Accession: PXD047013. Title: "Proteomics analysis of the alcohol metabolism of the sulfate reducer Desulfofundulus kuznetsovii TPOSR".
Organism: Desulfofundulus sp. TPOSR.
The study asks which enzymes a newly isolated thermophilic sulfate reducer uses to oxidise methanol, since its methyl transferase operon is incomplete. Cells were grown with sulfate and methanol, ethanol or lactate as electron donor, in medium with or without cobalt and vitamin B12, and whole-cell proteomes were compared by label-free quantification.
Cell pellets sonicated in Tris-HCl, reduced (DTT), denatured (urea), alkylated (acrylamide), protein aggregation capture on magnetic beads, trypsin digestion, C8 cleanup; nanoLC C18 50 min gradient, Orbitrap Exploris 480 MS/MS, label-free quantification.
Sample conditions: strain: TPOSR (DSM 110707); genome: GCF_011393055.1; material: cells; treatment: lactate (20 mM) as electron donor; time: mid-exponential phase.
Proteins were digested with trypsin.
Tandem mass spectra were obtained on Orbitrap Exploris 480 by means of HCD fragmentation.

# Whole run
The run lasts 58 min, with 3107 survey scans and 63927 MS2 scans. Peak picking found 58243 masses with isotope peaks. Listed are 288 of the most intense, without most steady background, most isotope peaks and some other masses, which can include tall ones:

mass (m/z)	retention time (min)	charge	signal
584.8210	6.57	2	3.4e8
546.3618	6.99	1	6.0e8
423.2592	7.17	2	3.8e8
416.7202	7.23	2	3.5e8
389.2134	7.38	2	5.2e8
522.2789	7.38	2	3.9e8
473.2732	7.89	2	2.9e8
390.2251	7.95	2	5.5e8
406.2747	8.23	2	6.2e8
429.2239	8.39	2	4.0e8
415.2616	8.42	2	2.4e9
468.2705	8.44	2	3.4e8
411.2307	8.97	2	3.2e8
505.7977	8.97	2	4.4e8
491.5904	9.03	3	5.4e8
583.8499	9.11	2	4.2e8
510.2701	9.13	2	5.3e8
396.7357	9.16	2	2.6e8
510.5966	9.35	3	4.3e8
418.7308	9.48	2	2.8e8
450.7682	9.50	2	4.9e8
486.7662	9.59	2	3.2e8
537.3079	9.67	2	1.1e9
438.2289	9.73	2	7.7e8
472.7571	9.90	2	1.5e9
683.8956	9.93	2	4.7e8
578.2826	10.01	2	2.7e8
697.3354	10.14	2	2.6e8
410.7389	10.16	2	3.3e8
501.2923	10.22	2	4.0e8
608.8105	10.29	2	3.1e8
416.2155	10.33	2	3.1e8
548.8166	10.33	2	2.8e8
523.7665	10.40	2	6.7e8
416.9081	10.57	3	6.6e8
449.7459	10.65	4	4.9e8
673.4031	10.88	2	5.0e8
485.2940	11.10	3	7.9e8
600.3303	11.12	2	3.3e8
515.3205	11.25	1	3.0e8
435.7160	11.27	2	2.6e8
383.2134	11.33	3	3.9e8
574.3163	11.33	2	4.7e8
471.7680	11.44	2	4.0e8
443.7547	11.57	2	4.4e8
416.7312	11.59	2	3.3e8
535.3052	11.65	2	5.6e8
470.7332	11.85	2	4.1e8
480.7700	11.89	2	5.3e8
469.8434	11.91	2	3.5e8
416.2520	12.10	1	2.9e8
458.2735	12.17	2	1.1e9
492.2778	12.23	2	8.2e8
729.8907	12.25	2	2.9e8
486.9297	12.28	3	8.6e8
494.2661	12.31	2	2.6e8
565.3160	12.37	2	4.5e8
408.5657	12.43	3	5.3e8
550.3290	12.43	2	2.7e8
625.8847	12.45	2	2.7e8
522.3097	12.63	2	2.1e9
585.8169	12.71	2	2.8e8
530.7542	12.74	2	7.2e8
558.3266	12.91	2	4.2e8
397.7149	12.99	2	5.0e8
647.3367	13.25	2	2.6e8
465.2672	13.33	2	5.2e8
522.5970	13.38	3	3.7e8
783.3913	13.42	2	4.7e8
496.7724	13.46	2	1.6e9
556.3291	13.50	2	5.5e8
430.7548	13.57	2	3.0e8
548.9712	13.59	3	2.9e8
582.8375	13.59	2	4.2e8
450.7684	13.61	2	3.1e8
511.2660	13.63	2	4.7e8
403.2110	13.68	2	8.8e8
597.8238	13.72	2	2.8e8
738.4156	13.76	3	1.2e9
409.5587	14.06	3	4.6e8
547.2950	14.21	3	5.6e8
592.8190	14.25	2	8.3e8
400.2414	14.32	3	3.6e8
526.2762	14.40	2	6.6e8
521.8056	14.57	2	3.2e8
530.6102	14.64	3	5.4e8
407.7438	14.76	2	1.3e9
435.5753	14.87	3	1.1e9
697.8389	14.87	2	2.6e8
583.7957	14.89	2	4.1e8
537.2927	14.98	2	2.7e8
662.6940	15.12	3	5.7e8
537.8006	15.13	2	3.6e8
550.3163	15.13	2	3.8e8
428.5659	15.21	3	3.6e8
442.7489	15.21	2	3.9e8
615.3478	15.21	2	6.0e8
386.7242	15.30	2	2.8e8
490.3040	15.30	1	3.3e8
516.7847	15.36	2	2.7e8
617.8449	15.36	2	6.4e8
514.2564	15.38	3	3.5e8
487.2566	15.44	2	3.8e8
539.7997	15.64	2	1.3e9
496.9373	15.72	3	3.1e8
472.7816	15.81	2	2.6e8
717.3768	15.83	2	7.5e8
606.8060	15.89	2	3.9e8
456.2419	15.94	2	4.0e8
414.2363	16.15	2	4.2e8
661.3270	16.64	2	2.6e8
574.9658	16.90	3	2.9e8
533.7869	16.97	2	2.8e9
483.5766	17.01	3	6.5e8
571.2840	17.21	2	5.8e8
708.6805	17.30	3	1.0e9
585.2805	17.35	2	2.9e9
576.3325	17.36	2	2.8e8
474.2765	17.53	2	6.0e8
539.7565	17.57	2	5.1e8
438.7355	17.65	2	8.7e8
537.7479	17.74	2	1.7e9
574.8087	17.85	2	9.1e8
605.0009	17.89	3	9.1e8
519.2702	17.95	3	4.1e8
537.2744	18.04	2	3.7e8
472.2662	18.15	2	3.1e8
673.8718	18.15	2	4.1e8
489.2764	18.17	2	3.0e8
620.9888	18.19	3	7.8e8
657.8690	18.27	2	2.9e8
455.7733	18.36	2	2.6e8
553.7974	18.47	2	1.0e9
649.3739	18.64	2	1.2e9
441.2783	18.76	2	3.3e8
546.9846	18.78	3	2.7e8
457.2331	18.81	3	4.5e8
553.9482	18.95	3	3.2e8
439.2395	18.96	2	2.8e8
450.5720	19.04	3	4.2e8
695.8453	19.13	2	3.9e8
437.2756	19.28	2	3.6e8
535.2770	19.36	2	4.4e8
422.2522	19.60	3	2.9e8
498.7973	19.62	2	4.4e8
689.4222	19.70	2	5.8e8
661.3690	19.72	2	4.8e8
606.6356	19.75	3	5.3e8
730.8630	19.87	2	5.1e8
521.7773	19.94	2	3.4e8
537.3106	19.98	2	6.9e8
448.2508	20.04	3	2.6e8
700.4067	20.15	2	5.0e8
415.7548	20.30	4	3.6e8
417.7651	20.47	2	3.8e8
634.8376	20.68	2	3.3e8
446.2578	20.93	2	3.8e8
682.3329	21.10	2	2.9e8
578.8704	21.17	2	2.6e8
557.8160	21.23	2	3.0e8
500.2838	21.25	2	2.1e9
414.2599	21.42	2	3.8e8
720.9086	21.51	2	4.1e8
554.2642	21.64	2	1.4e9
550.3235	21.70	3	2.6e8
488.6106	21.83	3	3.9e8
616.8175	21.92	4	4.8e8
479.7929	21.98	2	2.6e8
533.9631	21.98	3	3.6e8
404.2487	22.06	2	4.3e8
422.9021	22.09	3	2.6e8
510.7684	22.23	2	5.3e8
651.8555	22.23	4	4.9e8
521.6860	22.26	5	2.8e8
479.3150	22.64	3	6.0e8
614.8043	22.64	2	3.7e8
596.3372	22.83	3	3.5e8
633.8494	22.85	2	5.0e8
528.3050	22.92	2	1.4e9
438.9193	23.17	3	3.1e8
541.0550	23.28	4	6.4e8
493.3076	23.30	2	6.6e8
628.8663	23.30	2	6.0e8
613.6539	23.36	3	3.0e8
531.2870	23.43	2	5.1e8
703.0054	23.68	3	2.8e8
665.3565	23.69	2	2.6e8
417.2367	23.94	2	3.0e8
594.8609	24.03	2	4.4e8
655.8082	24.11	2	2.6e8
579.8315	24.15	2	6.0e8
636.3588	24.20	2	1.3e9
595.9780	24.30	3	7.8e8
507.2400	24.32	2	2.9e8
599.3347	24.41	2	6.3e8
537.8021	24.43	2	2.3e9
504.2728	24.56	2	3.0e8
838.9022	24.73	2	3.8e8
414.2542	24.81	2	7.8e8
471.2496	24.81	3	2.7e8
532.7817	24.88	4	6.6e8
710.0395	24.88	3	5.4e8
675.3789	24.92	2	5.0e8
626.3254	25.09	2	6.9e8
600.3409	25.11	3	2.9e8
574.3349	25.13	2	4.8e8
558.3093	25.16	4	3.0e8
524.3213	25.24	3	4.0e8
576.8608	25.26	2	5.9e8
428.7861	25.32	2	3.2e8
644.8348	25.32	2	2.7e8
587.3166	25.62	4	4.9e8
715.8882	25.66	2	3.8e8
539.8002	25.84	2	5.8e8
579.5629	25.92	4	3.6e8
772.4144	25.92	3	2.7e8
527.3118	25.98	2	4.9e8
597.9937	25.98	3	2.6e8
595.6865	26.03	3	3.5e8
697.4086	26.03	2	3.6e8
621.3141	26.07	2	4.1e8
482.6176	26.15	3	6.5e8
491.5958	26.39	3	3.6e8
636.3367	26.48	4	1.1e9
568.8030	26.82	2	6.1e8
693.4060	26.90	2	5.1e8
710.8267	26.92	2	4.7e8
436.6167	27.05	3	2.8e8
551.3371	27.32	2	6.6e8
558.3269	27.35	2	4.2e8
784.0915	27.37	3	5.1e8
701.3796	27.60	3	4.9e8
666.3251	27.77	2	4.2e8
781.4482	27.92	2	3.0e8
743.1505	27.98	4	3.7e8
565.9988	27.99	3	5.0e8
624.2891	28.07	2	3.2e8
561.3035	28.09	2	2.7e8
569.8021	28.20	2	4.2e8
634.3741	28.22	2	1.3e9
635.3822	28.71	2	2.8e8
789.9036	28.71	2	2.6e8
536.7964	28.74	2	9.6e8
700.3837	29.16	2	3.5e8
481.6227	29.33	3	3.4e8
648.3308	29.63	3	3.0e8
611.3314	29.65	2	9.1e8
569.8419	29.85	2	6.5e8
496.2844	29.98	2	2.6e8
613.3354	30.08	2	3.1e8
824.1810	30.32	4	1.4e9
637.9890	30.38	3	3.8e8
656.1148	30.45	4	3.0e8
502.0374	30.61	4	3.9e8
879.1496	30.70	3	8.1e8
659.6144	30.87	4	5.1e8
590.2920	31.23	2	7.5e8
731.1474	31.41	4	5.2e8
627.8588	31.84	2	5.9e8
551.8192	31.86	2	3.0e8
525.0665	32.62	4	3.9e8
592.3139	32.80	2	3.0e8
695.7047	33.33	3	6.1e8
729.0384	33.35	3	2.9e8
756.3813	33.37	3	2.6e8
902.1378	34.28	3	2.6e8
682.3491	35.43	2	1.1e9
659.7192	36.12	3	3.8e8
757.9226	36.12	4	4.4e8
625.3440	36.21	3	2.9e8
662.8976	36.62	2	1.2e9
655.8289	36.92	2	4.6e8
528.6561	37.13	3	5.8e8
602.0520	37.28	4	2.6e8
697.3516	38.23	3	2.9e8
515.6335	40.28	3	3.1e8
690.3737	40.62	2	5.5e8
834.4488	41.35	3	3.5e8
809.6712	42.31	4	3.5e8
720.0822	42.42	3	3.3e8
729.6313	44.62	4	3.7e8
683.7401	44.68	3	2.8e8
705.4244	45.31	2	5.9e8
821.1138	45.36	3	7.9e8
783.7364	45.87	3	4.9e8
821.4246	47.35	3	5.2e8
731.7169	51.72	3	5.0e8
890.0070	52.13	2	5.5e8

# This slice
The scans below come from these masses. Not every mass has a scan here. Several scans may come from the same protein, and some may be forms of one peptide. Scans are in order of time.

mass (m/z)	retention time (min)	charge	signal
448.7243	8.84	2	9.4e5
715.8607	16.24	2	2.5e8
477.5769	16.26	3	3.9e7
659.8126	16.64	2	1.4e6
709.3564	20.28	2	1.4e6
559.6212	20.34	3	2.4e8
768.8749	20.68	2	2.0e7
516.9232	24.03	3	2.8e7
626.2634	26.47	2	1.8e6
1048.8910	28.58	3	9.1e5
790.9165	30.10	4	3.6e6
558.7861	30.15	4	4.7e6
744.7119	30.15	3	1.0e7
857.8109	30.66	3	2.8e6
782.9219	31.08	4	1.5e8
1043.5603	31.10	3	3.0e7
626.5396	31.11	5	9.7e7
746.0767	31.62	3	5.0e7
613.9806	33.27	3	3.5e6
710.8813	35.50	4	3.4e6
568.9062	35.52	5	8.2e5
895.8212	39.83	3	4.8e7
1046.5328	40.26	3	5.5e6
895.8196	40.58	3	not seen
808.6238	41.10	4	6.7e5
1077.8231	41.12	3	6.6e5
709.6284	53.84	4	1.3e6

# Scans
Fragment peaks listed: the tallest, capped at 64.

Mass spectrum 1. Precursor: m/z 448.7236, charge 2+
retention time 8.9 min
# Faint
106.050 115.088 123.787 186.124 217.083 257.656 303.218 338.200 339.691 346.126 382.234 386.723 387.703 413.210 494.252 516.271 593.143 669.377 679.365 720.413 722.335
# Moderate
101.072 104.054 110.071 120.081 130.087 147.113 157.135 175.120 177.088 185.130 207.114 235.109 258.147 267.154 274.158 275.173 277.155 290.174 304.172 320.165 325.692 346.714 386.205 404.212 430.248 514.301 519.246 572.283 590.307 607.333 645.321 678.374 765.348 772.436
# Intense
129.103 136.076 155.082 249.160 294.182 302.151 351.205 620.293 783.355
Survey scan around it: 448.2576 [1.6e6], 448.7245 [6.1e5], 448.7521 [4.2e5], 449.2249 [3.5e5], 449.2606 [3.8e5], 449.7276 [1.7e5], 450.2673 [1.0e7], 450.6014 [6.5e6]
Interpreted peaks:
* 147.11 = y1 +K
* 275.17 = y2 +Q
* 404.21 = y3 +E
* 519.25 = y4 +D
* 620.29 = y5 +T
* 783.36 = y6 +Y
* 277.16 = b2 +IY
* 129.10 = y1-H2O
* 130.09 = y1-NH3
* 258.15 = y2-NH3
* 386.21 = y3-H2O
* 765.35 = y6-H2O
* 249.16 = a2
* 346.13 = internal TDE
* 101.07 = imm Q
* 136.08 = imm Y
Leading candidate: IYTDEQK 99%
From: CO-methylating acetyl-CoA synthase (SAMN02745219_00980, A0A1M6DN89, Desulfofundulus thermosubterraneus)

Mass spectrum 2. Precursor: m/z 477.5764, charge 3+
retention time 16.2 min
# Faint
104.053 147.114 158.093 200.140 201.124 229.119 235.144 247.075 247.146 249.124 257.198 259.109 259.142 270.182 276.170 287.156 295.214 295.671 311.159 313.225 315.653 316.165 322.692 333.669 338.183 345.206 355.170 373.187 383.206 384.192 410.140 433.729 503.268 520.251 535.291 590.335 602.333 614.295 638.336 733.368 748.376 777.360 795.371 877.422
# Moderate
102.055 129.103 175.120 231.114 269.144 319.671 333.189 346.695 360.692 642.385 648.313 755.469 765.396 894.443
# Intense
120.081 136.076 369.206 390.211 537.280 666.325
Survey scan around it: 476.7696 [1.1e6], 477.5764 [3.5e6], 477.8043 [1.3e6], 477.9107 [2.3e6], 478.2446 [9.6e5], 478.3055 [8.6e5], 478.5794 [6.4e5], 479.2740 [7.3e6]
Interpreted peaks:
* 175.12 = y1 +R
* 276.17 = y2 +T
* 333.19 = y3 +G
* 390.21 = y4 +G
* 537.28 = y5 +F
* 269.14 = y5++
* 257.20 = b2 +KK
* 129.10 = b2++
* 503.27 = b4 +DM
* 666.33 = b5 +Y
* 333.67 = b5++
* 765.40 = b6 +V
* 383.21 = b6++
* 894.44 = b7 +E
* 158.09 = y1-NH3
* 259.14 = y2-NH3
* 316.17 = y3-NH3
* 373.19 = y4-NH3
* 520.25 = y5-NH3
* 748.38 = b6-NH3
* 877.42 = b7-NH3
* 638.34 = a5
* 201.12 = internal VE-CO
* 229.12 = internal VE
* 247.08 = internal DM
* 410.14 = internal DMY
* 102.06 = imm E
* 104.05 = imm M
* 120.08 = imm F
* 136.08 = imm Y
Leading candidate: KKDMYVEFGGTR 99%
From: CO-methylating acetyl-CoA synthase (SAMN02745219_00980, A0A1M6DN89, Desulfofundulus thermosubterraneus)

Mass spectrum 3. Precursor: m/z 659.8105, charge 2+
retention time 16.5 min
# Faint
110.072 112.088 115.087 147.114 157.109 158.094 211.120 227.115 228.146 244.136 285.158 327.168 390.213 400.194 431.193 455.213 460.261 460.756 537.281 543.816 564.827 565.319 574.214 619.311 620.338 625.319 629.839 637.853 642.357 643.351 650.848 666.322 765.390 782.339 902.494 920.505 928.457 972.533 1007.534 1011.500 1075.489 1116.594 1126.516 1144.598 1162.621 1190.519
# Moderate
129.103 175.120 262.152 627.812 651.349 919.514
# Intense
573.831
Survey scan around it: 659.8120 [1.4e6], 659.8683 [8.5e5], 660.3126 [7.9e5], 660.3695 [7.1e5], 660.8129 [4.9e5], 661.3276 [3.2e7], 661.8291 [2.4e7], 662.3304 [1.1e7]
Compared with scan 2, the neutral mass is about 112.10 Da lighter. Recurring here: scan 2's y1, y4 and y5. Moved by the same mass: scan 2's b7 to 782.34 (b6 here).
Interpreted peaks:
* 175.12 = y1 +R
* 390.21 = y4 +GGT
* 537.28 = y5 +F
* 666.32 = y6 +E
* 765.39 = y7 +V
* 928.46 = y8 +Y
* 1075.49 = y9 +M[Oxidation]
* 1190.52 = y10 +D
* 782.34 = b6
* 157.11 = y1-H2O
* 158.09 = y1-NH3
* 1011.50 = y9-CH4SO
* 1126.52 = y10-CH4SO
* 327.17 = b3-CH4SO
* 627.81 = p-CH4SO++
* 112.09 = imm R-NH3
Leading candidate: KDM[Oxidation]YVEFGGTR 99%
From: CO-methylating acetyl-CoA synthase (SAMN02745219_00980, A0A1M6DN89, Desulfofundulus thermosubterraneus)

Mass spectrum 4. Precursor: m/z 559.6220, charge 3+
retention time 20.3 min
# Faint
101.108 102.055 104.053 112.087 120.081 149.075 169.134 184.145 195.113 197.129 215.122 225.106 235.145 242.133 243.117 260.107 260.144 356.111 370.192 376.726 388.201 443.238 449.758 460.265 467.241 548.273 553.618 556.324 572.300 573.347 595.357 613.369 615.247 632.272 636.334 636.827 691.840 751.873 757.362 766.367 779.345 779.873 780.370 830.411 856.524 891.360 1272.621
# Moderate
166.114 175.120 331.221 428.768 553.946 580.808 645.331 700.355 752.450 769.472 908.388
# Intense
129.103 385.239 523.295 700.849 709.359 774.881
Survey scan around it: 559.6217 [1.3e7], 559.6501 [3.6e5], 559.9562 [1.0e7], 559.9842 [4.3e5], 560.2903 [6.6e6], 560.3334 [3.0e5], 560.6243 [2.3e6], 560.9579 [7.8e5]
Interpreted peaks:
* 175.12 = y1 +R
* 331.22 = y2 +R
* 166.11 = y2++
* 460.27 = y3 +E
* 573.35 = y4 +L
* 769.47 = y6 +PV
* 385.24 = y6++
* 449.76 = y7++ +E
* 523.30 = y8++ +F
* 580.81 = y9++ +D
* 645.33 = y10++ +E
* 709.36 = y11++ +Q
* 774.88 = y12++ +M
* 260.14 = b2 +KM
* 388.20 = b3 +Q
* 632.27 = b5 +ED
* 779.35 = b6 +F
* 908.39 = b7 +E
* 751.87 = b12++
* 443.24 = y3-NH3
* 556.32 = y4-NH3
* 752.45 = y6-NH3
* 376.73 = y6-NH3++
* 572.30 = y9-NH3++
* 1272.62 = y10-NH3
* 700.36 = y11-H2O++
* 700.85 = y11-NH3++
* 766.37 = y12-NH3++
* 242.13 = b2-H2O
* 243.12 = b2-NH3
* 370.19 = b3-H2O
* 615.25 = b5-NH3
* 891.36 = b7-NH3
* 101.11 = a1
* 553.62 = p-H2O+++
* 553.95 = p-NH3+++
* 169.13 = internal PV-CO
* 197.13 = internal PV
* 260.11 = internal MQ
* 595.36 = internal PVLER
* 102.06 = imm E
* 104.05 = imm M
* 112.09 = imm R-NH3
* 120.08 = imm F
Leading candidate: KMQEDFEPVLERR 99%
From: CO-methylating acetyl-CoA synthase (SAMN02745219_00980, A0A1M6DN89, Desulfofundulus thermosubterraneus)

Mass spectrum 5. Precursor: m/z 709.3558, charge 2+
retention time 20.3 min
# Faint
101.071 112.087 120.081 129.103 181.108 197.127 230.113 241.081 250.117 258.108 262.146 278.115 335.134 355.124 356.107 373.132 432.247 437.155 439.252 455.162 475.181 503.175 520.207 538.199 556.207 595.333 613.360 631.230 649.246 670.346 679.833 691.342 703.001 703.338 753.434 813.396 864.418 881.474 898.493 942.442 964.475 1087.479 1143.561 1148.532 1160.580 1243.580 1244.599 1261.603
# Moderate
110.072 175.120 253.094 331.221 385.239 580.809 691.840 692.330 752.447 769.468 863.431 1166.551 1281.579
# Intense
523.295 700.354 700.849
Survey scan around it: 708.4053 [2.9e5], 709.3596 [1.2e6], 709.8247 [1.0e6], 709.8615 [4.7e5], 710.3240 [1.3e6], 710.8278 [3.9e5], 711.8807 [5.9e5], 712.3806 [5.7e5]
Relative to scan 4, this peptide measures about 259.15 Da lighter. Recurring here: that scan's y1, y2, y6, y6++, y8++ and y9++. Shifted by that mass: scan 4's b5 to 373.13 (b3 here), b6 to 520.21 (b4 here), b7 to 649.25 (b5 here).
Interpreted peaks:
* 175.12 = y1 +R
* 331.22 = y2 +R
* 769.47 = y6
* 385.24 = y6++
* 898.49 = y7 +E
* 523.30 = y8++ +F
* 580.81 = y9++ +D
* 258.11 = b2 +QE
* 373.13 = b3 +D
* 520.21 = b4 +F
* 649.25 = b5 +E
* 1087.48 = b9
* 1243.58 = b10 +R
* 752.45 = y6-NH3
* 881.47 = y7-NH3
* 1143.56 = y9-NH3
* 241.08 = b2-NH3
* 355.12 = b3-H2O
* 356.11 = b3-NH3
* 503.18 = b4-NH3
* 631.23 = b5-H2O
* 101.07 = a1
* 230.11 = a2
* 700.35 = p-H2O++
* 700.85 = p-NH3++
* 197.13 = internal PV
* 439.25 = internal EPVL
* 112.09 = imm R-NH3
* 120.08 = imm F
Leading candidate: QEDFEPVLERR 90%
From: CO-methylating acetyl-CoA synthase (SAMN02745219_00980, A0A1M6DN89, Desulfofundulus thermosubterraneus)

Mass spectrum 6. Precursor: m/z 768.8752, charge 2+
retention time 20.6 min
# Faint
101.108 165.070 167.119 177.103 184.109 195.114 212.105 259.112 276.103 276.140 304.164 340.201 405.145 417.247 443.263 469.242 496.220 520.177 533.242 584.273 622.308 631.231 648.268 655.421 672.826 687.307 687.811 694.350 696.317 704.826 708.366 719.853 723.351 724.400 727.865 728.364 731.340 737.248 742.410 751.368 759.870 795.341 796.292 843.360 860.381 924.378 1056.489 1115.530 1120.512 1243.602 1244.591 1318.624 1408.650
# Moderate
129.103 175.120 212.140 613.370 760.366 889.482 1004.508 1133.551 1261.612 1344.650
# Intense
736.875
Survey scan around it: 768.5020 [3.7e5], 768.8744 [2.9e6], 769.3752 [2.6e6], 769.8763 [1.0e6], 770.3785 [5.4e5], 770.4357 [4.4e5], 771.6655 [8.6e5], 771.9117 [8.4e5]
Interpreted peaks:
* 175.12 = y1 +R
* 304.16 = y2 +E
* 417.25 = y3 +L
* 613.37 = y5 +PV
* 742.41 = y6 +E
* 889.48 = y7 +F
* 1004.51 = y8 +D
* 1133.55 = y9 +E
* 1261.61 = y10 +Q
* 1408.65 = y11 +M[Oxidation]
* 704.83 = y11++
* 276.14 = b2 +KM[Oxidation]
* 533.24 = b4 +QE
* 648.27 = b5 +D
* 795.34 = b6 +F
* 924.38 = b7 +E
* 1120.51 = b9 +PV
* 724.40 = y6-H2O
* 1243.60 = y10-H2O
* 1244.59 = y10-NH3
* 622.31 = y10-H2O++
* 1344.65 = y11-CH4SO
* 672.83 = y11-CH4SO++
* 696.32 = y11-NH3++
* 212.14 = b2-CH4SO
* 259.11 = b2-NH3
* 340.20 = b3-CH4SO
* 469.24 = b4-CH4SO
* 584.27 = b5-CH4SO
* 731.34 = b6-CH4SO
* 860.38 = b7-CH4SO
* 101.11 = a1
* 736.88 = p-CH4SO++
* 759.87 = p-H2O++
* 760.37 = p-NH3++
* 276.10 = internal M[Oxidation]Q
* 405.15 = internal M[Oxidation]QE
* 520.18 = internal M[Oxidation]QED
Leading candidate: KM[Oxidation]QEDFEPVLER 99%
From: CO-methylating acetyl-CoA synthase (SAMN02745219_00980, A0A1M6DN89, Desulfofundulus thermosubterraneus)

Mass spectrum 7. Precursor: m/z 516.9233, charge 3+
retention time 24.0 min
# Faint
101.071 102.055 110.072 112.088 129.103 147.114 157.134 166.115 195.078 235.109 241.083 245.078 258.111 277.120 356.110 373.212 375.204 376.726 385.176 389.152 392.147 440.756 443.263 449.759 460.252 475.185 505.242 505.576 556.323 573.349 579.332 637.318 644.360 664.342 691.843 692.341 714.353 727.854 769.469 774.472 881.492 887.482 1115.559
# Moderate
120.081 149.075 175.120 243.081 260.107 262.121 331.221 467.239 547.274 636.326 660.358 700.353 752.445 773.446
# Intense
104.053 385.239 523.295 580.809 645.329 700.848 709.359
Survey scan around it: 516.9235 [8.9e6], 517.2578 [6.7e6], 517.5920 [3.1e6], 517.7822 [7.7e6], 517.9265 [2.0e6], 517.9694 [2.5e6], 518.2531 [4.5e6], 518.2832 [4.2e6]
Against scan 4, this peptide measures about 128.10 Da lighter. Shared peaks include scan 4's y4, y6, y6++, y7++, y8++, y9++, y10++ and y11++. Shifted by that mass: that scan's b3 to 260.11 (b2 here).
Interpreted peaks:
* 175.12 = y1 +R
* 331.22 = y2 +R
* 166.12 = y2++
* 573.35 = y4 +LE
* 769.47 = y6 +PV
* 385.24 = y6++
* 449.76 = y7++ +E
* 523.30 = y8++ +F
* 580.81 = y9++ +D
* 645.33 = y10++ +E
* 709.36 = y11++ +Q
* 260.11 = b2 +MQ
* 389.15 = b3 +E
* 556.32 = y4-NH3
* 752.45 = y6-NH3
* 376.73 = y6-NH3++
* 881.49 = y7-NH3
* 440.76 = y7-H2O++
* 636.33 = y10-H2O++
* 700.35 = y11-H2O++
* 700.85 = y11-NH3++
* 243.08 = b2-NH3
* 245.08 = internal ED
* 258.11 = internal QE
* 277.12 = internal FE
* 392.15 = internal EDF
* 101.07 = imm Q
* 102.06 = imm E
* 104.05 = imm M
* 112.09 = imm R-NH3
* 120.08 = imm F
Leading candidate: MQEDFEPVLERR 99%
From: CO-methylating acetyl-CoA synthase (SAMN02745219_00980, A0A1M6DN89, Desulfofundulus thermosubterraneus)
Further peaks fit a co-eluting peptide: FNLISSPEK (2+), giving y1 147.11, b2 262.12, y3 373.21, b3 375.20, y5 547.27, y6 660.36, y7 773.45, y8 887.48

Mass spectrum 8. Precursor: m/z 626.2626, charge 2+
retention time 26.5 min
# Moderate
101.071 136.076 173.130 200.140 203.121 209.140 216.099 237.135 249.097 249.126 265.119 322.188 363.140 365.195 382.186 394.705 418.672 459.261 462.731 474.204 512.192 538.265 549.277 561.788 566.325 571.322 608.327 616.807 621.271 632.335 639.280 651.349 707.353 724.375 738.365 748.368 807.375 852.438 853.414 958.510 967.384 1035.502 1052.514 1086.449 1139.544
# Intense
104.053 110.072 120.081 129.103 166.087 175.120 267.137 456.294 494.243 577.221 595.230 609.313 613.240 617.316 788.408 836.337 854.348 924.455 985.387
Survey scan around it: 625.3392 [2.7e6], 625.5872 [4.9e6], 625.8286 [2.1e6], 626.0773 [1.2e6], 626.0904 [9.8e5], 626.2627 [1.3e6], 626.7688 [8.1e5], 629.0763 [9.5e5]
Interpreted peaks:
* 166.09 = y1 +F
* 267.14 = y2 +T
* 639.28 = y6
* 512.19 = b5
* 613.24 = b6 +T
* 854.35 = b9 +PSG
* 985.39 = b10 +M
* 249.13 = y2-H2O
* 621.27 = y6-H2O
* 249.10 = b2-H2O
* 363.14 = b4-H2O
* 595.23 = b6-H2O
* 836.34 = b9-H2O
* 418.67 = b9-H2O++
* 967.38 = b10-H2O
* 474.20 = internal PSGMT
* 104.05 = imm M
* 110.07 = imm H
* 120.08 = imm F
Leading candidate: EHGGMTPSGMTF 90%
From: CO-methylating acetyl-CoA synthase (SAMN02745219_00980, A0A1M6DN89, Desulfofundulus thermosubterraneus)

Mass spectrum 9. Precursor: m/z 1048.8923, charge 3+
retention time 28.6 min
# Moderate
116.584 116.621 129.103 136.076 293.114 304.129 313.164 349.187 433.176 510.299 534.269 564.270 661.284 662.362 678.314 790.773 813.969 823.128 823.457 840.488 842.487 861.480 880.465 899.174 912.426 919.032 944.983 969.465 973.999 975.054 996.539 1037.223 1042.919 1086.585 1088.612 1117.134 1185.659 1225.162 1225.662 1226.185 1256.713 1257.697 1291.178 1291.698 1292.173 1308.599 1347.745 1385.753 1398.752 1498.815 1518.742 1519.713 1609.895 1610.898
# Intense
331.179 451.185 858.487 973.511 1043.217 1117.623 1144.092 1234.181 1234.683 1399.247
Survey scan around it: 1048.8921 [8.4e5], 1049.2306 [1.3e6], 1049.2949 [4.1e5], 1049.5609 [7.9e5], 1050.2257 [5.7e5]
Interpreted peaks:
* 349.19 = y2 +W[Oxidation]K
* 534.27 = y4 +GQ
* 662.36 = y5 +K
* 858.49 = y7 +PV
* 973.51 = y8 +D
* 1086.59 = y9 +I
* 1256.71 = y11 +GL
* 1385.75 = y12 +E
* 1498.82 = y13 +L
* 813.97 = y14++ +K
* 919.03 = y16++ +PI
* 1088.61 = y19++ +PNQ
* 1117.13 = y20++ +G
* 1185.66 = y21++ +H
* 1234.18 = y22++ +P
* 1347.75 = y24++ +IN
* 451.19 = b4
* 564.27 = b5 +I
* 678.31 = b6 +N
* 912.43 = b8 +PH
* 1308.60 = b12
* 1518.74 = b14 +PI
* 880.47 = b16++ +KL
* 944.98 = b17++ +E
* 1144.09 = b21++
* 1398.75 = b26++
* 129.10 = y1-H2O
* 331.18 = y2-H2O
* 1609.90 = y14-NH3
* 1225.16 = y22-H2O++
* 1225.66 = y22-NH3++
* 304.13 = b3-H2O
* 433.18 = b4-H2O
* 661.28 = b6-NH3
* 1043.22 = p-NH3+++
* 293.11 = internal YE
* 136.08 = imm Y
* 1234.68 = y22++ iso1
* 1399.25 = b26++ iso1
* 1610.90 = y14-NH3 iso1
Leading candidate: ASYEINPHGPNQPIKLEGLIDPVKGQW[Oxidation]K 75%
From: CO-methylating acetyl-CoA synthase (SAMN02745219_00980, A0A1M6DN89, Desulfofundulus thermosubterraneus), if the peptide is right

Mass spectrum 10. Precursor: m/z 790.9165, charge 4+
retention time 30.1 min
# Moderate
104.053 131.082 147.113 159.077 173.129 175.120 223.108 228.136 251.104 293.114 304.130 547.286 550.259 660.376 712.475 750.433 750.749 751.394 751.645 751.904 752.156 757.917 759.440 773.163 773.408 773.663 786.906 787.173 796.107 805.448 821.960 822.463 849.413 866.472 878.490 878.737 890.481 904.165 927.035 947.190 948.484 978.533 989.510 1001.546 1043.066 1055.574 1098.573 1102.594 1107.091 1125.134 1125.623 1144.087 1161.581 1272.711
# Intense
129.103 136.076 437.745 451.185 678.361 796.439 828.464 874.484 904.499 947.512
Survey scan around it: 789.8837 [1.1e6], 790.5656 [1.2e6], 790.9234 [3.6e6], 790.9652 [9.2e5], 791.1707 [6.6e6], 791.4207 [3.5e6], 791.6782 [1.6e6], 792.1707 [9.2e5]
Interpreted peaks:
* 147.11 = y1 +K
* 550.26 = y4 +GQW[Dioxidation]
* 678.36 = y5 +K
* 874.48 = y7 +PV
* 437.75 = y7++
* 989.51 = y8 +D
* 1102.59 = y9 +I
* 1272.71 = y11 +GL
* 757.92 = y13++ +LE
* 821.96 = y14++ +K
* 927.04 = y16++ +PI
* 1125.13 = y20++
* 796.11 = y21+++ +H
* 828.46 = y22+++ +P
* 866.47 = y23+++ +N
* 904.17 = y24+++ +I
* 947.19 = y25+++ +E
* 1001.55 = y26+++ +Y
* 773.16 = y27++++ +S
* 159.08 = b2 +AS
* 451.19 = b4 +YE
* 1144.09 = b21++
* 129.10 = y1-H2O
* 304.13 = b3-H2O
* 131.08 = a2
* 223.11 = internal SY-CO
* 228.14 = internal IN
* 251.10 = internal SY
* 293.11 = internal YE
* 136.08 = imm Y
* 773.41 = y27++++ iso1
* 773.66 = y27++++ iso2
* 796.44 = y21+++ iso1
* 904.50 = y24+++ iso1
Leading candidate: ASYEINPHGPNQPIKLEGLIDPVKGQW[Dioxidation]K 85%
From: CO-methylating acetyl-CoA synthase (SAMN02745219_00980, A0A1M6DN89, Desulfofundulus thermosubterraneus)

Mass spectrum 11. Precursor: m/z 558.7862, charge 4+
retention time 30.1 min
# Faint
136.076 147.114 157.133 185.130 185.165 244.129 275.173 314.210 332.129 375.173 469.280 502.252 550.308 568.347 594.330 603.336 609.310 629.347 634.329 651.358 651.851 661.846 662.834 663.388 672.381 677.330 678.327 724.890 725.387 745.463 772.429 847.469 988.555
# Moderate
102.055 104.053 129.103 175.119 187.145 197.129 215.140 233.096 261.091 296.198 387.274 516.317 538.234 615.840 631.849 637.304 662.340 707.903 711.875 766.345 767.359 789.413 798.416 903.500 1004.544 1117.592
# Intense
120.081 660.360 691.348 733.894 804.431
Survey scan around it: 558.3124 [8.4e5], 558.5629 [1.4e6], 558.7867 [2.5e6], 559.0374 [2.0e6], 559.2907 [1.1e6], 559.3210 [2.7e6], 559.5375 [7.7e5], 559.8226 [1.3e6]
Interpreted peaks:
* 175.12 = y1 +R
* 387.27 = y3 +LV
* 516.32 = y4 +E
* 663.39 = y5 +F
* 847.47 = y7 +PS
* 603.34 = y10++ +TRT
* 631.85 = y11++ +G
* 660.36 = y12++ +G
* 733.89 = y13++ +F
* 798.42 = y14++ +E
* 244.13 = b2 +KD
* 375.17 = b3 +M
* 538.23 = b4 +Y
* 637.30 = b5 +V
* 766.35 = b6 +E
* 594.33 = y10-H2O++
* 651.36 = y12-H2O++
* 651.85 = y12-NH3++
* 724.89 = y13-H2O++
* 725.39 = y13-NH3++
* 789.41 = y14-H2O++
* 609.31 = a5
* 102.06 = imm E
* 104.05 = imm M
* 120.08 = imm F
* 136.08 = imm Y
Leading candidate: KDMYVEFGGTRTPSFELVR 99%
From: CO-methylating acetyl-CoA synthase (SAMN02745219_00980, A0A1M6DN89, Desulfofundulus thermosubterraneus)

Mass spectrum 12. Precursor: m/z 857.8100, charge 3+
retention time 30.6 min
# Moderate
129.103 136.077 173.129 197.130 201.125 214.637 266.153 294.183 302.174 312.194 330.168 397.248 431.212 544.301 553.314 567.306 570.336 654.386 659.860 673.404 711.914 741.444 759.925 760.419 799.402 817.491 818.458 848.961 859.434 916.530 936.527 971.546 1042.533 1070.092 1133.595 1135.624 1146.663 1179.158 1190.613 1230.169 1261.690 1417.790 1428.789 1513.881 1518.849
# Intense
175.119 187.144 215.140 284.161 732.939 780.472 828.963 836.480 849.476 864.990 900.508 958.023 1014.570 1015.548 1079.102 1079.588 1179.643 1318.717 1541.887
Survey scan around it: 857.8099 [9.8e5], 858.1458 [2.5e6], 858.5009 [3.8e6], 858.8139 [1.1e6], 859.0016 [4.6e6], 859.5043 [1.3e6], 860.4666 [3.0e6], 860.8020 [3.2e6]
Interpreted peaks: -
Leading candidate: none found

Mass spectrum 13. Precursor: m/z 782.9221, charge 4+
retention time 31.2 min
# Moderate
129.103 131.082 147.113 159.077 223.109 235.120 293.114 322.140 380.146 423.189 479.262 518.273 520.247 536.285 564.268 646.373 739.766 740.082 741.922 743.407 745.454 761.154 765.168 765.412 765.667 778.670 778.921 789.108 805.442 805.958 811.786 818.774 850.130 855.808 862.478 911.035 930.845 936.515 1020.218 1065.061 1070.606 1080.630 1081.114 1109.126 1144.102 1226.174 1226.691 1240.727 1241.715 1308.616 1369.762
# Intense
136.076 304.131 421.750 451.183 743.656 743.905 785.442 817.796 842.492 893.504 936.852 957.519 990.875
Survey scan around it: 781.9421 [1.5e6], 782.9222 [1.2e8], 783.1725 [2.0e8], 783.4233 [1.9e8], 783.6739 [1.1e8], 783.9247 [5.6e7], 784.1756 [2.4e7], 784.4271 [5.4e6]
Relative to scan 10, the neutral mass is about 31.98 Da lighter. Shared peaks include scan 10's b2, b4, b21++ and y1. Shifted by that mass, divided by the ion's charge: that scan's y4 to 518.27, y5 to 646.37, y7 to 842.49, y7++ to 421.75, y8 to 957.52.
Interpreted peaks:
* 147.11 = y1 +K
* 518.27 = y4 +GQW
* 646.37 = y5 +K
* 842.49 = y7 +PV
* 421.75 = y7++
* 957.52 = y8 +D
* 479.26 = y8++
* 1070.61 = y9 +I
* 1240.73 = y11 +GL
* 1369.76 = y12 +E
* 741.92 = y13++ +L
* 805.96 = y14++ +K
* 911.04 = y16++ +PI
* 1080.63 = y19++ +PNQ
* 1109.13 = y20++ +G
* 785.44 = y21+++ +H
* 1226.17 = y22++ +P
* 817.80 = y22+++
* 855.81 = y23+++ +N
* 893.50 = y24+++ +I
* 936.52 = y25+++ +E
* 990.88 = y26+++ +Y
* 743.41 = y26++++
* 765.17 = y27++++ +S
* 159.08 = b2 +AS
* 322.14 = b3 +Y
* 451.18 = b4 +E
* 564.27 = b5 +I
* 1308.62 = b12
* 1144.10 = b21++
* 129.10 = y1-H2O
* 304.13 = b3-H2O
* 131.08 = a2
* 423.19 = a4
* 778.67 = p-NH3++++
* 235.12 = internal PH
* 293.11 = internal YE
* 380.15 = internal SYE
* 136.08 = imm Y
* 743.66 = y26++++ iso1
* 743.91 = y26++++ iso2
* 765.41 = y27++++ iso1
* 765.67 = y27++++ iso2
* 778.92 = p-NH3++++ iso1
* 936.85 = y25+++ iso1
Leading candidate: ASYEINPHGPNQPIKLEGLIDPVKGQWK 99%
From: CO-methylating acetyl-CoA synthase (SAMN02745219_00980, A0A1M6DN89, Desulfofundulus thermosubterraneus)

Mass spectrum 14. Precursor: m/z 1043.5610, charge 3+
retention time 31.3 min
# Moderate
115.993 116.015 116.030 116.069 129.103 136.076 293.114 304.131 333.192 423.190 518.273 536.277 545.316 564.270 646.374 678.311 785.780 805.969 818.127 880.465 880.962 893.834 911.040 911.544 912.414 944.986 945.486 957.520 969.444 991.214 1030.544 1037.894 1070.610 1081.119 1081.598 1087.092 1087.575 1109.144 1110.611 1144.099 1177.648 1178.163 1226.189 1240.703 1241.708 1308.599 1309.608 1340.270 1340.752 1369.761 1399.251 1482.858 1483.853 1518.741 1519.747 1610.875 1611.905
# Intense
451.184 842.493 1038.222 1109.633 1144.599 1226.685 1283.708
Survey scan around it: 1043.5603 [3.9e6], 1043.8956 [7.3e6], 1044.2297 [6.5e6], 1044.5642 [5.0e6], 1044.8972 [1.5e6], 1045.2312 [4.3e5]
The same neutral mass as scan 13, at another charge and at about the same time. The peaks in common include that scan's y8, y9, y11, y12, y14++, y16++, y20++ and y22++.
Interpreted peaks:
* 333.19 = y2 +WK
* 518.27 = y4 +GQ
* 646.37 = y5 +K
* 842.49 = y7 +PV
* 957.52 = y8 +D
* 1070.61 = y9 +I
* 1240.70 = y11 +GL
* 1369.76 = y12 +E
* 1482.86 = y13 +L
* 805.97 = y14++ +K
* 911.04 = y16++ +PI
* 1109.14 = y20++
* 1177.65 = y21++ +H
* 1226.19 = y22++ +P
* 451.18 = b4
* 564.27 = b5 +I
* 678.31 = b6 +N
* 912.41 = b8 +PH
* 969.44 = b9 +G
* 1308.60 = b12 +PNQ
* 1518.74 = b14 +PI
* 880.47 = b16++ +KL
* 944.99 = b17++ +E
* 1144.10 = b21++
* 129.10 = y1-H2O
* 304.13 = b3-H2O
* 423.19 = a4
* 536.28 = a5
* 1037.89 = p-NH3+++
* 293.11 = internal YE
* 136.08 = imm Y
* 880.96 = b16++ iso1
* 911.54 = y16++ iso1
* 945.49 = b17++ iso1
* 1038.22 = p-NH3+++ iso1
* 1241.71 = y11 iso1
* 1309.61 = b12 iso1
* 1483.85 = y13 iso1
* 1519.75 = b14 iso1
Leading candidate: ASYEINPHGPNQPIKLEGLIDPVKGQWK 99%
From: CO-methylating acetyl-CoA synthase (SAMN02745219_00980, A0A1M6DN89, Desulfofundulus thermosubterraneus)

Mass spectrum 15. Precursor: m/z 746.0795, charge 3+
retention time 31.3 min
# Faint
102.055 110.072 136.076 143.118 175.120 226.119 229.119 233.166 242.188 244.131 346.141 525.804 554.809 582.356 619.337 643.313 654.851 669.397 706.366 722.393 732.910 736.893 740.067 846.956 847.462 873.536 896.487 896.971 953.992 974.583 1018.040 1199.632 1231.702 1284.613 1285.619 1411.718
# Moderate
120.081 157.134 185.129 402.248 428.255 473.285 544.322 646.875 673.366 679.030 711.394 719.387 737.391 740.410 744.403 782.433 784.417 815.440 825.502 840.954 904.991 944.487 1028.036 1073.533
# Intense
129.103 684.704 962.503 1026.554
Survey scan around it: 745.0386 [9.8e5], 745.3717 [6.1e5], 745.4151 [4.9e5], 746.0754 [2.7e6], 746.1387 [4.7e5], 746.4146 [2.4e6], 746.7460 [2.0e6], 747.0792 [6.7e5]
Interpreted peaks: -
Leading candidate: unassigned

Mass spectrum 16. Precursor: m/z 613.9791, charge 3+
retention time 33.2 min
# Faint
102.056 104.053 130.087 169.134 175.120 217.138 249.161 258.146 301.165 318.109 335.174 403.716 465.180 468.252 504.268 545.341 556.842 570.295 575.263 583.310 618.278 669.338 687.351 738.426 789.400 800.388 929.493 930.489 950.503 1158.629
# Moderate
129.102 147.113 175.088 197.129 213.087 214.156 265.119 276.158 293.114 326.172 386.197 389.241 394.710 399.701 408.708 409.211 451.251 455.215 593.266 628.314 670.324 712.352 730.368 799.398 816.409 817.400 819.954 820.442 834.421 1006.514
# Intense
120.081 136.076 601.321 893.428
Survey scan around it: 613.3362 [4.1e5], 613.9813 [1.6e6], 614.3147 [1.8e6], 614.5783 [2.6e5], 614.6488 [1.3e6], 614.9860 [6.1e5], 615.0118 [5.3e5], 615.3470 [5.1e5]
Interpreted peaks:
* 147.11 = y1 +K
* 276.16 = y2 +E
* 389.24 = y3 +L
* 504.27 = y4 +D
* 601.32 = y5 +P
* 301.17 = y5++
* 730.37 = y6 +E
* 893.43 = y7 +Y
* 1006.51 = y8 +I
* 687.35 = b5
* 834.42 = b6 +F
* 129.10 = y1-H2O
* 130.09 = y1-NH3
* 258.15 = y2-H2O
* 583.31 = y5-H2O
* 712.35 = y6-H2O
* 468.25 = b4-NH3
* 669.34 = b5-H2O
* 670.32 = b5-NH3
* 335.17 = b5-H2O++
* 816.41 = b6-H2O
* 817.40 = b6-NH3
* 408.71 = b6-H2O++
* 929.49 = b7-H2O
* 214.16 = a2
* 213.09 = internal PD
* 265.12 = internal YE-CO
* 293.11 = internal YE
* 318.11 = internal DW[Oxidation]
* 326.17 = internal PDL
* 455.22 = internal EPDL
* 465.18 = internal DW[Oxidation]F
* 102.06 = imm E
* 120.08 = imm F
* 136.08 = imm Y
* 930.49 = b7-H2O iso1
Leading candidate: QIKDW[Oxidation]FIYEPDLEK 75%
From: CO-methylating acetyl-CoA synthase (SAMN02745219_00980, A0A1M6DN89, Desulfofundulus thermosubterraneus), if the peptide is right

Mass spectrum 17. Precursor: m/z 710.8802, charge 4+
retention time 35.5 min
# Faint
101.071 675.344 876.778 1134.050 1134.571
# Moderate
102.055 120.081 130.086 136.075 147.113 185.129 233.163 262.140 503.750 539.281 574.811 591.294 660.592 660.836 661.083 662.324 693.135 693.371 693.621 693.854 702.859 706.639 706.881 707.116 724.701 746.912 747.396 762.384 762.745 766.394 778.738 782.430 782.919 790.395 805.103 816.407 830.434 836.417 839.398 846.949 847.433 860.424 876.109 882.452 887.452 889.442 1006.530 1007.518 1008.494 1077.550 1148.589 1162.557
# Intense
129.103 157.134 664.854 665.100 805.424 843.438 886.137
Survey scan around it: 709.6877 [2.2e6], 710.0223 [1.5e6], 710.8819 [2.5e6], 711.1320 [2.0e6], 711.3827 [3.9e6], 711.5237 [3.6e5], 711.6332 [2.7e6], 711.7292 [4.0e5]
Interpreted peaks: -
Leading candidate: unknown

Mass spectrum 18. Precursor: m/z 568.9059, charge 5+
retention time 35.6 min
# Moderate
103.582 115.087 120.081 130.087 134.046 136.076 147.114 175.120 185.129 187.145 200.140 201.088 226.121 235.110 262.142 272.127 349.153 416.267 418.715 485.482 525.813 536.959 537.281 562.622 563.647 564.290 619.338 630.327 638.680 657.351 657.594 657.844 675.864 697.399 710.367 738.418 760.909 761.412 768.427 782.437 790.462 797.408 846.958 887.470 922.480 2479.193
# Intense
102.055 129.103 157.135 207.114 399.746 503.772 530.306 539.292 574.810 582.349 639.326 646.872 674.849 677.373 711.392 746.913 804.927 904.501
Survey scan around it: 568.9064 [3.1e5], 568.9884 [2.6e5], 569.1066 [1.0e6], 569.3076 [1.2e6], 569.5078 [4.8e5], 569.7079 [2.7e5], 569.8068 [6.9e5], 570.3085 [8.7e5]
Interpreted peaks: -
Leading candidate: unidentified

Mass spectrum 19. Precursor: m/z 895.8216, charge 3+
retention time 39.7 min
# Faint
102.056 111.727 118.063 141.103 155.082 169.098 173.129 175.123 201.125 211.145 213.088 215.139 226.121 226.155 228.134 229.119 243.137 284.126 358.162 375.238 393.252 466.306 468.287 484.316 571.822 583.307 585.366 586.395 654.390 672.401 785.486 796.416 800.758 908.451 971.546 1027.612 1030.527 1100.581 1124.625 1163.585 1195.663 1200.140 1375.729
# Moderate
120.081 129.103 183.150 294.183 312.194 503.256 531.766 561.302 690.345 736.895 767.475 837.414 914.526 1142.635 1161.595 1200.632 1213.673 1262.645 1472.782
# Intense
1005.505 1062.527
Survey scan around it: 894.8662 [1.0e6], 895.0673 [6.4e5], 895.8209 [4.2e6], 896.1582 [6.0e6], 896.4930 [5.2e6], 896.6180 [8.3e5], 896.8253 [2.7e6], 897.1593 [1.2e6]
Interpreted peaks: -
Leading candidate: unknown

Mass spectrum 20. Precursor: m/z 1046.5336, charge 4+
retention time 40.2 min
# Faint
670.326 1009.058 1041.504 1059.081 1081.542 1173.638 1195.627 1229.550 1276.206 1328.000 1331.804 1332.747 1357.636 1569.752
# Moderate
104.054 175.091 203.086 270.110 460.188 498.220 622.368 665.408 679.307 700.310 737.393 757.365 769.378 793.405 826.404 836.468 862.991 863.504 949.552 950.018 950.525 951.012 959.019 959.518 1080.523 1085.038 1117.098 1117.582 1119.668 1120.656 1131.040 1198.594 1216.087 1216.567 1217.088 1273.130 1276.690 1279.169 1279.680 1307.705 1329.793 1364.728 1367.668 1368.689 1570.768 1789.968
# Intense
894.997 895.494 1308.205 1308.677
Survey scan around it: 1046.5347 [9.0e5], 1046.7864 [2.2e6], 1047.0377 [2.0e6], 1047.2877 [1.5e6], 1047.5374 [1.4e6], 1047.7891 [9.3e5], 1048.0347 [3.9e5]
Interpreted peaks:
* 622.37 = y5
* 737.39 = y6 +D
* 836.47 = y7 +V
* 949.55 = y8 +I
* 1119.67 = y10 +GI
* 1329.79 = y12 +PL
* 665.41 = y12++
* 895.00 = y17++
* 959.02 = y18++ +Q
* 862.99 = y17-CH4SO++
* 950.02 = y18-H2O++
* 950.53 = y18-NH3++
* 270.11 = internal GPD
* 460.19 = internal PGSAM[Oxidation]
* 104.05 = imm M
* 895.49 = y17++ iso1
* 959.52 = y18++ iso1
Leading candidate: MVGPDEVEDGKVEVIGPDIDTAQPGSAM[Oxidation]PLGIIVDVYGRK 60%
From: CO-methylating acetyl-CoA synthase (SAMN02745219_00980, A0A1M6DN89, Desulfofundulus thermosubterraneus), if the peptide is right

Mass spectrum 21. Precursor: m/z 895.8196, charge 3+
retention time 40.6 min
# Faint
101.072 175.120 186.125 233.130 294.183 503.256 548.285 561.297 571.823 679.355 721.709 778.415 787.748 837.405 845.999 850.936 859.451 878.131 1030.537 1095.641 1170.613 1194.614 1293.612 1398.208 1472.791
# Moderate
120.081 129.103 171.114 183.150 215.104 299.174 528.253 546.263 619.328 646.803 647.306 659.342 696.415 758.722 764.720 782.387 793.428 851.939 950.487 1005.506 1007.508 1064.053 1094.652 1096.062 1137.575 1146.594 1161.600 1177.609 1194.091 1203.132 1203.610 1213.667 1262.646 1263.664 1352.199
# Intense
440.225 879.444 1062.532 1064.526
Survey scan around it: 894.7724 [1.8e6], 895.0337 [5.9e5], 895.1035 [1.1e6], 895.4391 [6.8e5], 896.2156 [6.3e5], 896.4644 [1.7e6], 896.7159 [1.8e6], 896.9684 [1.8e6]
Interpreted peaks:
* 175.12 = y1 +R
* 561.30 = y5
* 837.41 = y7 +FE
* 1005.51 = y9 +PA
* 503.26 = y9++
* 1062.53 = y10 +G
* 1161.60 = y11 +V
* 1262.65 = y12 +T
* 1472.79 = y14 +PI
* 571.82 = b10++
* 1213.67 = b11 +A
* 679.36 = y13-H2O++
* 120.08 = imm F
Leading candidate: EIKITSIDID[Methyl]APITVGPAFEGESIR 15%; alternatively EIKITSID[Methyl]IDAPITVGPAFEGESIR 15%; alternatively E[Methyl]IKITSIDIDAPITVGPAFEGESIR 5%
From: CO-methylating acetyl-CoA synthase (SAMN02745219_00980, A0A1M6DN89, Desulfofundulus thermosubterraneus), if the peptide is right

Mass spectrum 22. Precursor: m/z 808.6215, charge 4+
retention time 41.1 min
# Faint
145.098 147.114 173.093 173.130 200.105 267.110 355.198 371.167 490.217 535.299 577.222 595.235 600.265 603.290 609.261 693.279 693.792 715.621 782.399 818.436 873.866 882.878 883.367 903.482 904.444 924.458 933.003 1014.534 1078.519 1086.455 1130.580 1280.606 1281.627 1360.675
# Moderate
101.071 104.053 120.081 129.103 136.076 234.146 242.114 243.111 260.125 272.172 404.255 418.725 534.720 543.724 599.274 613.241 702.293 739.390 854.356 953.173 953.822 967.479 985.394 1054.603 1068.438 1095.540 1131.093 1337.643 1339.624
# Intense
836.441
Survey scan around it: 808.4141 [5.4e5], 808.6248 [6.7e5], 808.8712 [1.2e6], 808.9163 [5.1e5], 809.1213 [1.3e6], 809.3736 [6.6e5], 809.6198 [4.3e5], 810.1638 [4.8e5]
Compared with scan 8, the neutral mass is about 1979.95 Da heavier. The peaks in common include scan 8's b6, b9 and b10.
Interpreted peaks:
* 147.11 = y1 +K
* 234.15 = y2 +S
* 404.26 = y4 +GI
* 535.30 = y5 +M
* 739.39 = y7 +GF
* 836.44 = y8 +P
* 418.73 = y8++
* 967.48 = y9 +M
* 1095.54 = y10 +Q
* 1280.61 = y13 +GGA
* 1337.64 = y14 +G
* 267.11 = b2 +EH
* 613.24 = b6
* 854.36 = b9 +PSG
* 985.39 = b10 +M
* 1086.46 = b11 +T
* 543.72 = b11++
* 129.10 = y1-H2O
* 818.44 = y8-H2O
* 1078.52 = y10-NH3
* 603.29 = y12-H2O++
* 595.24 = b6-H2O
* 1068.44 = b11-H2O
* 534.72 = b11-H2O++
* 702.29 = b14-H2O++
* 200.11 = internal AQ
* 242.11 = internal PSG
* 243.11 = internal GGGA
* 490.22 = internal PGFMG
* 101.07 = imm Q
* 104.05 = imm M
* 120.08 = imm F
Leading candidate: EHGGMTPSGMTFSTMAGTIGGGAQMPGFMGISK 90%
From: CO-methylating acetyl-CoA synthase (SAMN02745219_00980, A0A1M6DN89, Desulfofundulus thermosubterraneus)

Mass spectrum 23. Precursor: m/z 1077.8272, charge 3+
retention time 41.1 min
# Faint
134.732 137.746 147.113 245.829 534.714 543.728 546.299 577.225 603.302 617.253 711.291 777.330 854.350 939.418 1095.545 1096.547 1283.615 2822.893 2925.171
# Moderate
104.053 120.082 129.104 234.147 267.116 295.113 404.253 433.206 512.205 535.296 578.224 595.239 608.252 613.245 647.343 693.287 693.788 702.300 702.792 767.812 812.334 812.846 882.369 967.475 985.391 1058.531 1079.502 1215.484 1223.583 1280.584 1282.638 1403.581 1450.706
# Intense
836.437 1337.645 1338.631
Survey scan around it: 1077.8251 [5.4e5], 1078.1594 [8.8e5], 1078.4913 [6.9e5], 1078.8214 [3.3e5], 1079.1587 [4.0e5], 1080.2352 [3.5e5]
Same neutral mass as scan 22, at another charge and at about the same time. Recurring here: scan 22's y1, y2, y4, y5, y8, y9, y10 and y14.
Interpreted peaks:
* 147.11 = y1 +K
* 234.15 = y2 +S
* 404.25 = y4 +GI
* 535.30 = y5 +M
* 836.44 = y8 +PGF
* 967.48 = y9 +M
* 1095.55 = y10 +Q
* 1223.58 = y12 +GA
* 1337.65 = y14 +GG
* 1450.71 = y15 +I
* 613.25 = b6
* 854.35 = b9 +PSG
* 985.39 = b10 +M
* 543.73 = b11++ +T
* 617.25 = b12++ +F
* 711.29 = b14++ +ST
* 812.33 = b16++ +MA
* 129.10 = y1-H2O
* 603.30 = y12-H2O++
* 595.24 = b6-H2O
* 534.71 = b11-H2O++
* 1215.48 = b12-H2O
* 608.25 = b12-H2O++
* 1403.58 = b14-H2O
* 702.30 = b14-H2O++
* 767.81 = b15-H2O++
* 882.37 = b18-H2O++
* 104.05 = imm M
* 120.08 = imm F
* 1096.55 = y10 iso1
Leading candidate: EHGGMTPSGMTFSTMAGTIGGGAQMPGFMGISK 99%
From: CO-methylating acetyl-CoA synthase (SAMN02745219_00980, A0A1M6DN89, Desulfofundulus thermosubterraneus)

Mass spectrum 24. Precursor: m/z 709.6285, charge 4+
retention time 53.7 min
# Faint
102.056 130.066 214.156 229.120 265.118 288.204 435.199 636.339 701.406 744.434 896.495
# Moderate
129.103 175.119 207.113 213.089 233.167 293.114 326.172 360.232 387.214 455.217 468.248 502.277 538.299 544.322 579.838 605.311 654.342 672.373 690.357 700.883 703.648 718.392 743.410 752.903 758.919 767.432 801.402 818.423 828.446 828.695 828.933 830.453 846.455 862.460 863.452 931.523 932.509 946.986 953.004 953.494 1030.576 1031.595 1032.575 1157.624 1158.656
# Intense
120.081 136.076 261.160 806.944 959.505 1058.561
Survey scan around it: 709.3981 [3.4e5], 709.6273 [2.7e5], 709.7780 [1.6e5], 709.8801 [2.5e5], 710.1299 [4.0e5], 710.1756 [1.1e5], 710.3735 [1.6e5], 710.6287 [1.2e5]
Interpreted peaks:
* 175.12 = y1 +R
* 288.20 = y2 +L
* 605.31 = y5 +GME
* 718.39 = y6 +L
* 846.46 = y7 +Q
* 1030.58 = y9 +AI
* 579.84 = y10++ +K
* 806.94 = y14++
* 538.30 = y14+++
* 953.00 = y16++ +YE
* 818.42 = b6
* 828.45 = y7-H2O
* 862.46 = y15-H2O++
* 468.25 = b4-NH3
* 801.40 = b6-NH3
* 214.16 = a2
* 213.09 = internal PD
* 229.12 = internal DL
* 233.17 = internal FI-CO
* 261.16 = internal FI
* 265.12 = internal YE-CO
* 293.11 = internal YE
* 326.17 = internal PDL
* 455.22 = internal EPDL
* 102.06 = imm E
* 120.08 = imm F
* 136.08 = imm Y
Leading candidate: QIKDWFIYEPDLEKAIQLGMELR 90%
From: CO-methylating acetyl-CoA synthase (SAMN02745219_00980, A0A1M6DN89, Desulfofundulus thermosubterraneus)

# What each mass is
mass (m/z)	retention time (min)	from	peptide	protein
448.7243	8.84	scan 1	IYTDEQK	CO-methylating acetyl-CoA synthase (A0A1M6DN89)
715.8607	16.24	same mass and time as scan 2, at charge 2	KKDMYVEFGGTR	CO-methylating acetyl-CoA synthase (A0A1M6DN89)
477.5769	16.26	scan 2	KKDMYVEFGGTR	CO-methylating acetyl-CoA synthase (A0A1M6DN89)
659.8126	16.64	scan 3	KDM[Oxidation]YVEFGGTR	CO-methylating acetyl-CoA synthase (A0A1M6DN89)
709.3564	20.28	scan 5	QEDFEPVLERR	CO-methylating acetyl-CoA synthase (A0A1M6DN89)
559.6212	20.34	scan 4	KMQEDFEPVLERR	CO-methylating acetyl-CoA synthase (A0A1M6DN89)
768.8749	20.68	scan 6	KM[Oxidation]QEDFEPVLER	CO-methylating acetyl-CoA synthase (A0A1M6DN89)
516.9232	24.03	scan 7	MQEDFEPVLERR	CO-methylating acetyl-CoA synthase (A0A1M6DN89)
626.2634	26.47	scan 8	EHGGMTPSGMTF	CO-methylating acetyl-CoA synthase (A0A1M6DN89)
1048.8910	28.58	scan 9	ASYEINPHGPNQPIKLEGLIDPVKGQW[Oxidation]K (uncertain)	CO-methylating acetyl-CoA synthase (A0A1M6DN89), if the peptide is right
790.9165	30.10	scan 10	ASYEINPHGPNQPIKLEGLIDPVKGQW[Dioxidation]K	CO-methylating acetyl-CoA synthase (A0A1M6DN89)
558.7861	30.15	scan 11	KDMYVEFGGTRTPSFELVR	CO-methylating acetyl-CoA synthase (A0A1M6DN89)
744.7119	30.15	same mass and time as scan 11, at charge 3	KDMYVEFGGTRTPSFELVR	CO-methylating acetyl-CoA synthase (A0A1M6DN89)
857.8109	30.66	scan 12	not assigned	-
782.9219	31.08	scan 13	ASYEINPHGPNQPIKLEGLIDPVKGQWK	CO-methylating acetyl-CoA synthase (A0A1M6DN89)
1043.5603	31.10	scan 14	ASYEINPHGPNQPIKLEGLIDPVKGQWK	CO-methylating acetyl-CoA synthase (A0A1M6DN89)
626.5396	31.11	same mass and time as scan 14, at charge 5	ASYEINPHGPNQPIKLEGLIDPVKGQWK	CO-methylating acetyl-CoA synthase (A0A1M6DN89)
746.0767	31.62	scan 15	not assigned	-
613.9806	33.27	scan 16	QIKDW[Oxidation]FIYEPDLEK (uncertain)	CO-methylating acetyl-CoA synthase (A0A1M6DN89), if the peptide is right
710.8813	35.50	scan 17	not assigned	-
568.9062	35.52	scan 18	not assigned	-
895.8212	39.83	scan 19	not assigned	-
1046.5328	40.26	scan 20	MVGPDEVEDGKVEVIGPDIDTAQPGSAM[Oxidation]PLGIIVDVYGRK (uncertain)	CO-methylating acetyl-CoA synthase (A0A1M6DN89), if the peptide is right
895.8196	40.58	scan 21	EIKITSIDID[Methyl]APITVGPAFEGESIR (only a guess)	CO-methylating acetyl-CoA synthase (A0A1M6DN89), if the peptide is right
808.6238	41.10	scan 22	EHGGMTPSGMTFSTMAGTIGGGAQMPGFMGISK	CO-methylating acetyl-CoA synthase (A0A1M6DN89)
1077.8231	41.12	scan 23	EHGGMTPSGMTFSTMAGTIGGGAQMPGFMGISK	CO-methylating acetyl-CoA synthase (A0A1M6DN89)
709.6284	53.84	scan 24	QIKDWFIYEPDLEKAIQLGMELR	CO-methylating acetyl-CoA synthase (A0A1M6DN89)

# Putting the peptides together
- Scans 1, 2, 3, 4, 5, 6, 7, 8, 10, 11, 13, 14, 22, 23 and 24: 12 peptides of CO-methylating acetyl-CoA synthase (SAMN02745219_00980, A0A1M6DN89, Desulfofundulus thermosubterraneus). These scans cover residues 290-312, 338-357, 397-409, 470-476, 541-568 and 620-652 of its 732 residues. Scans 9, 16, 20 and 21 may belong here too.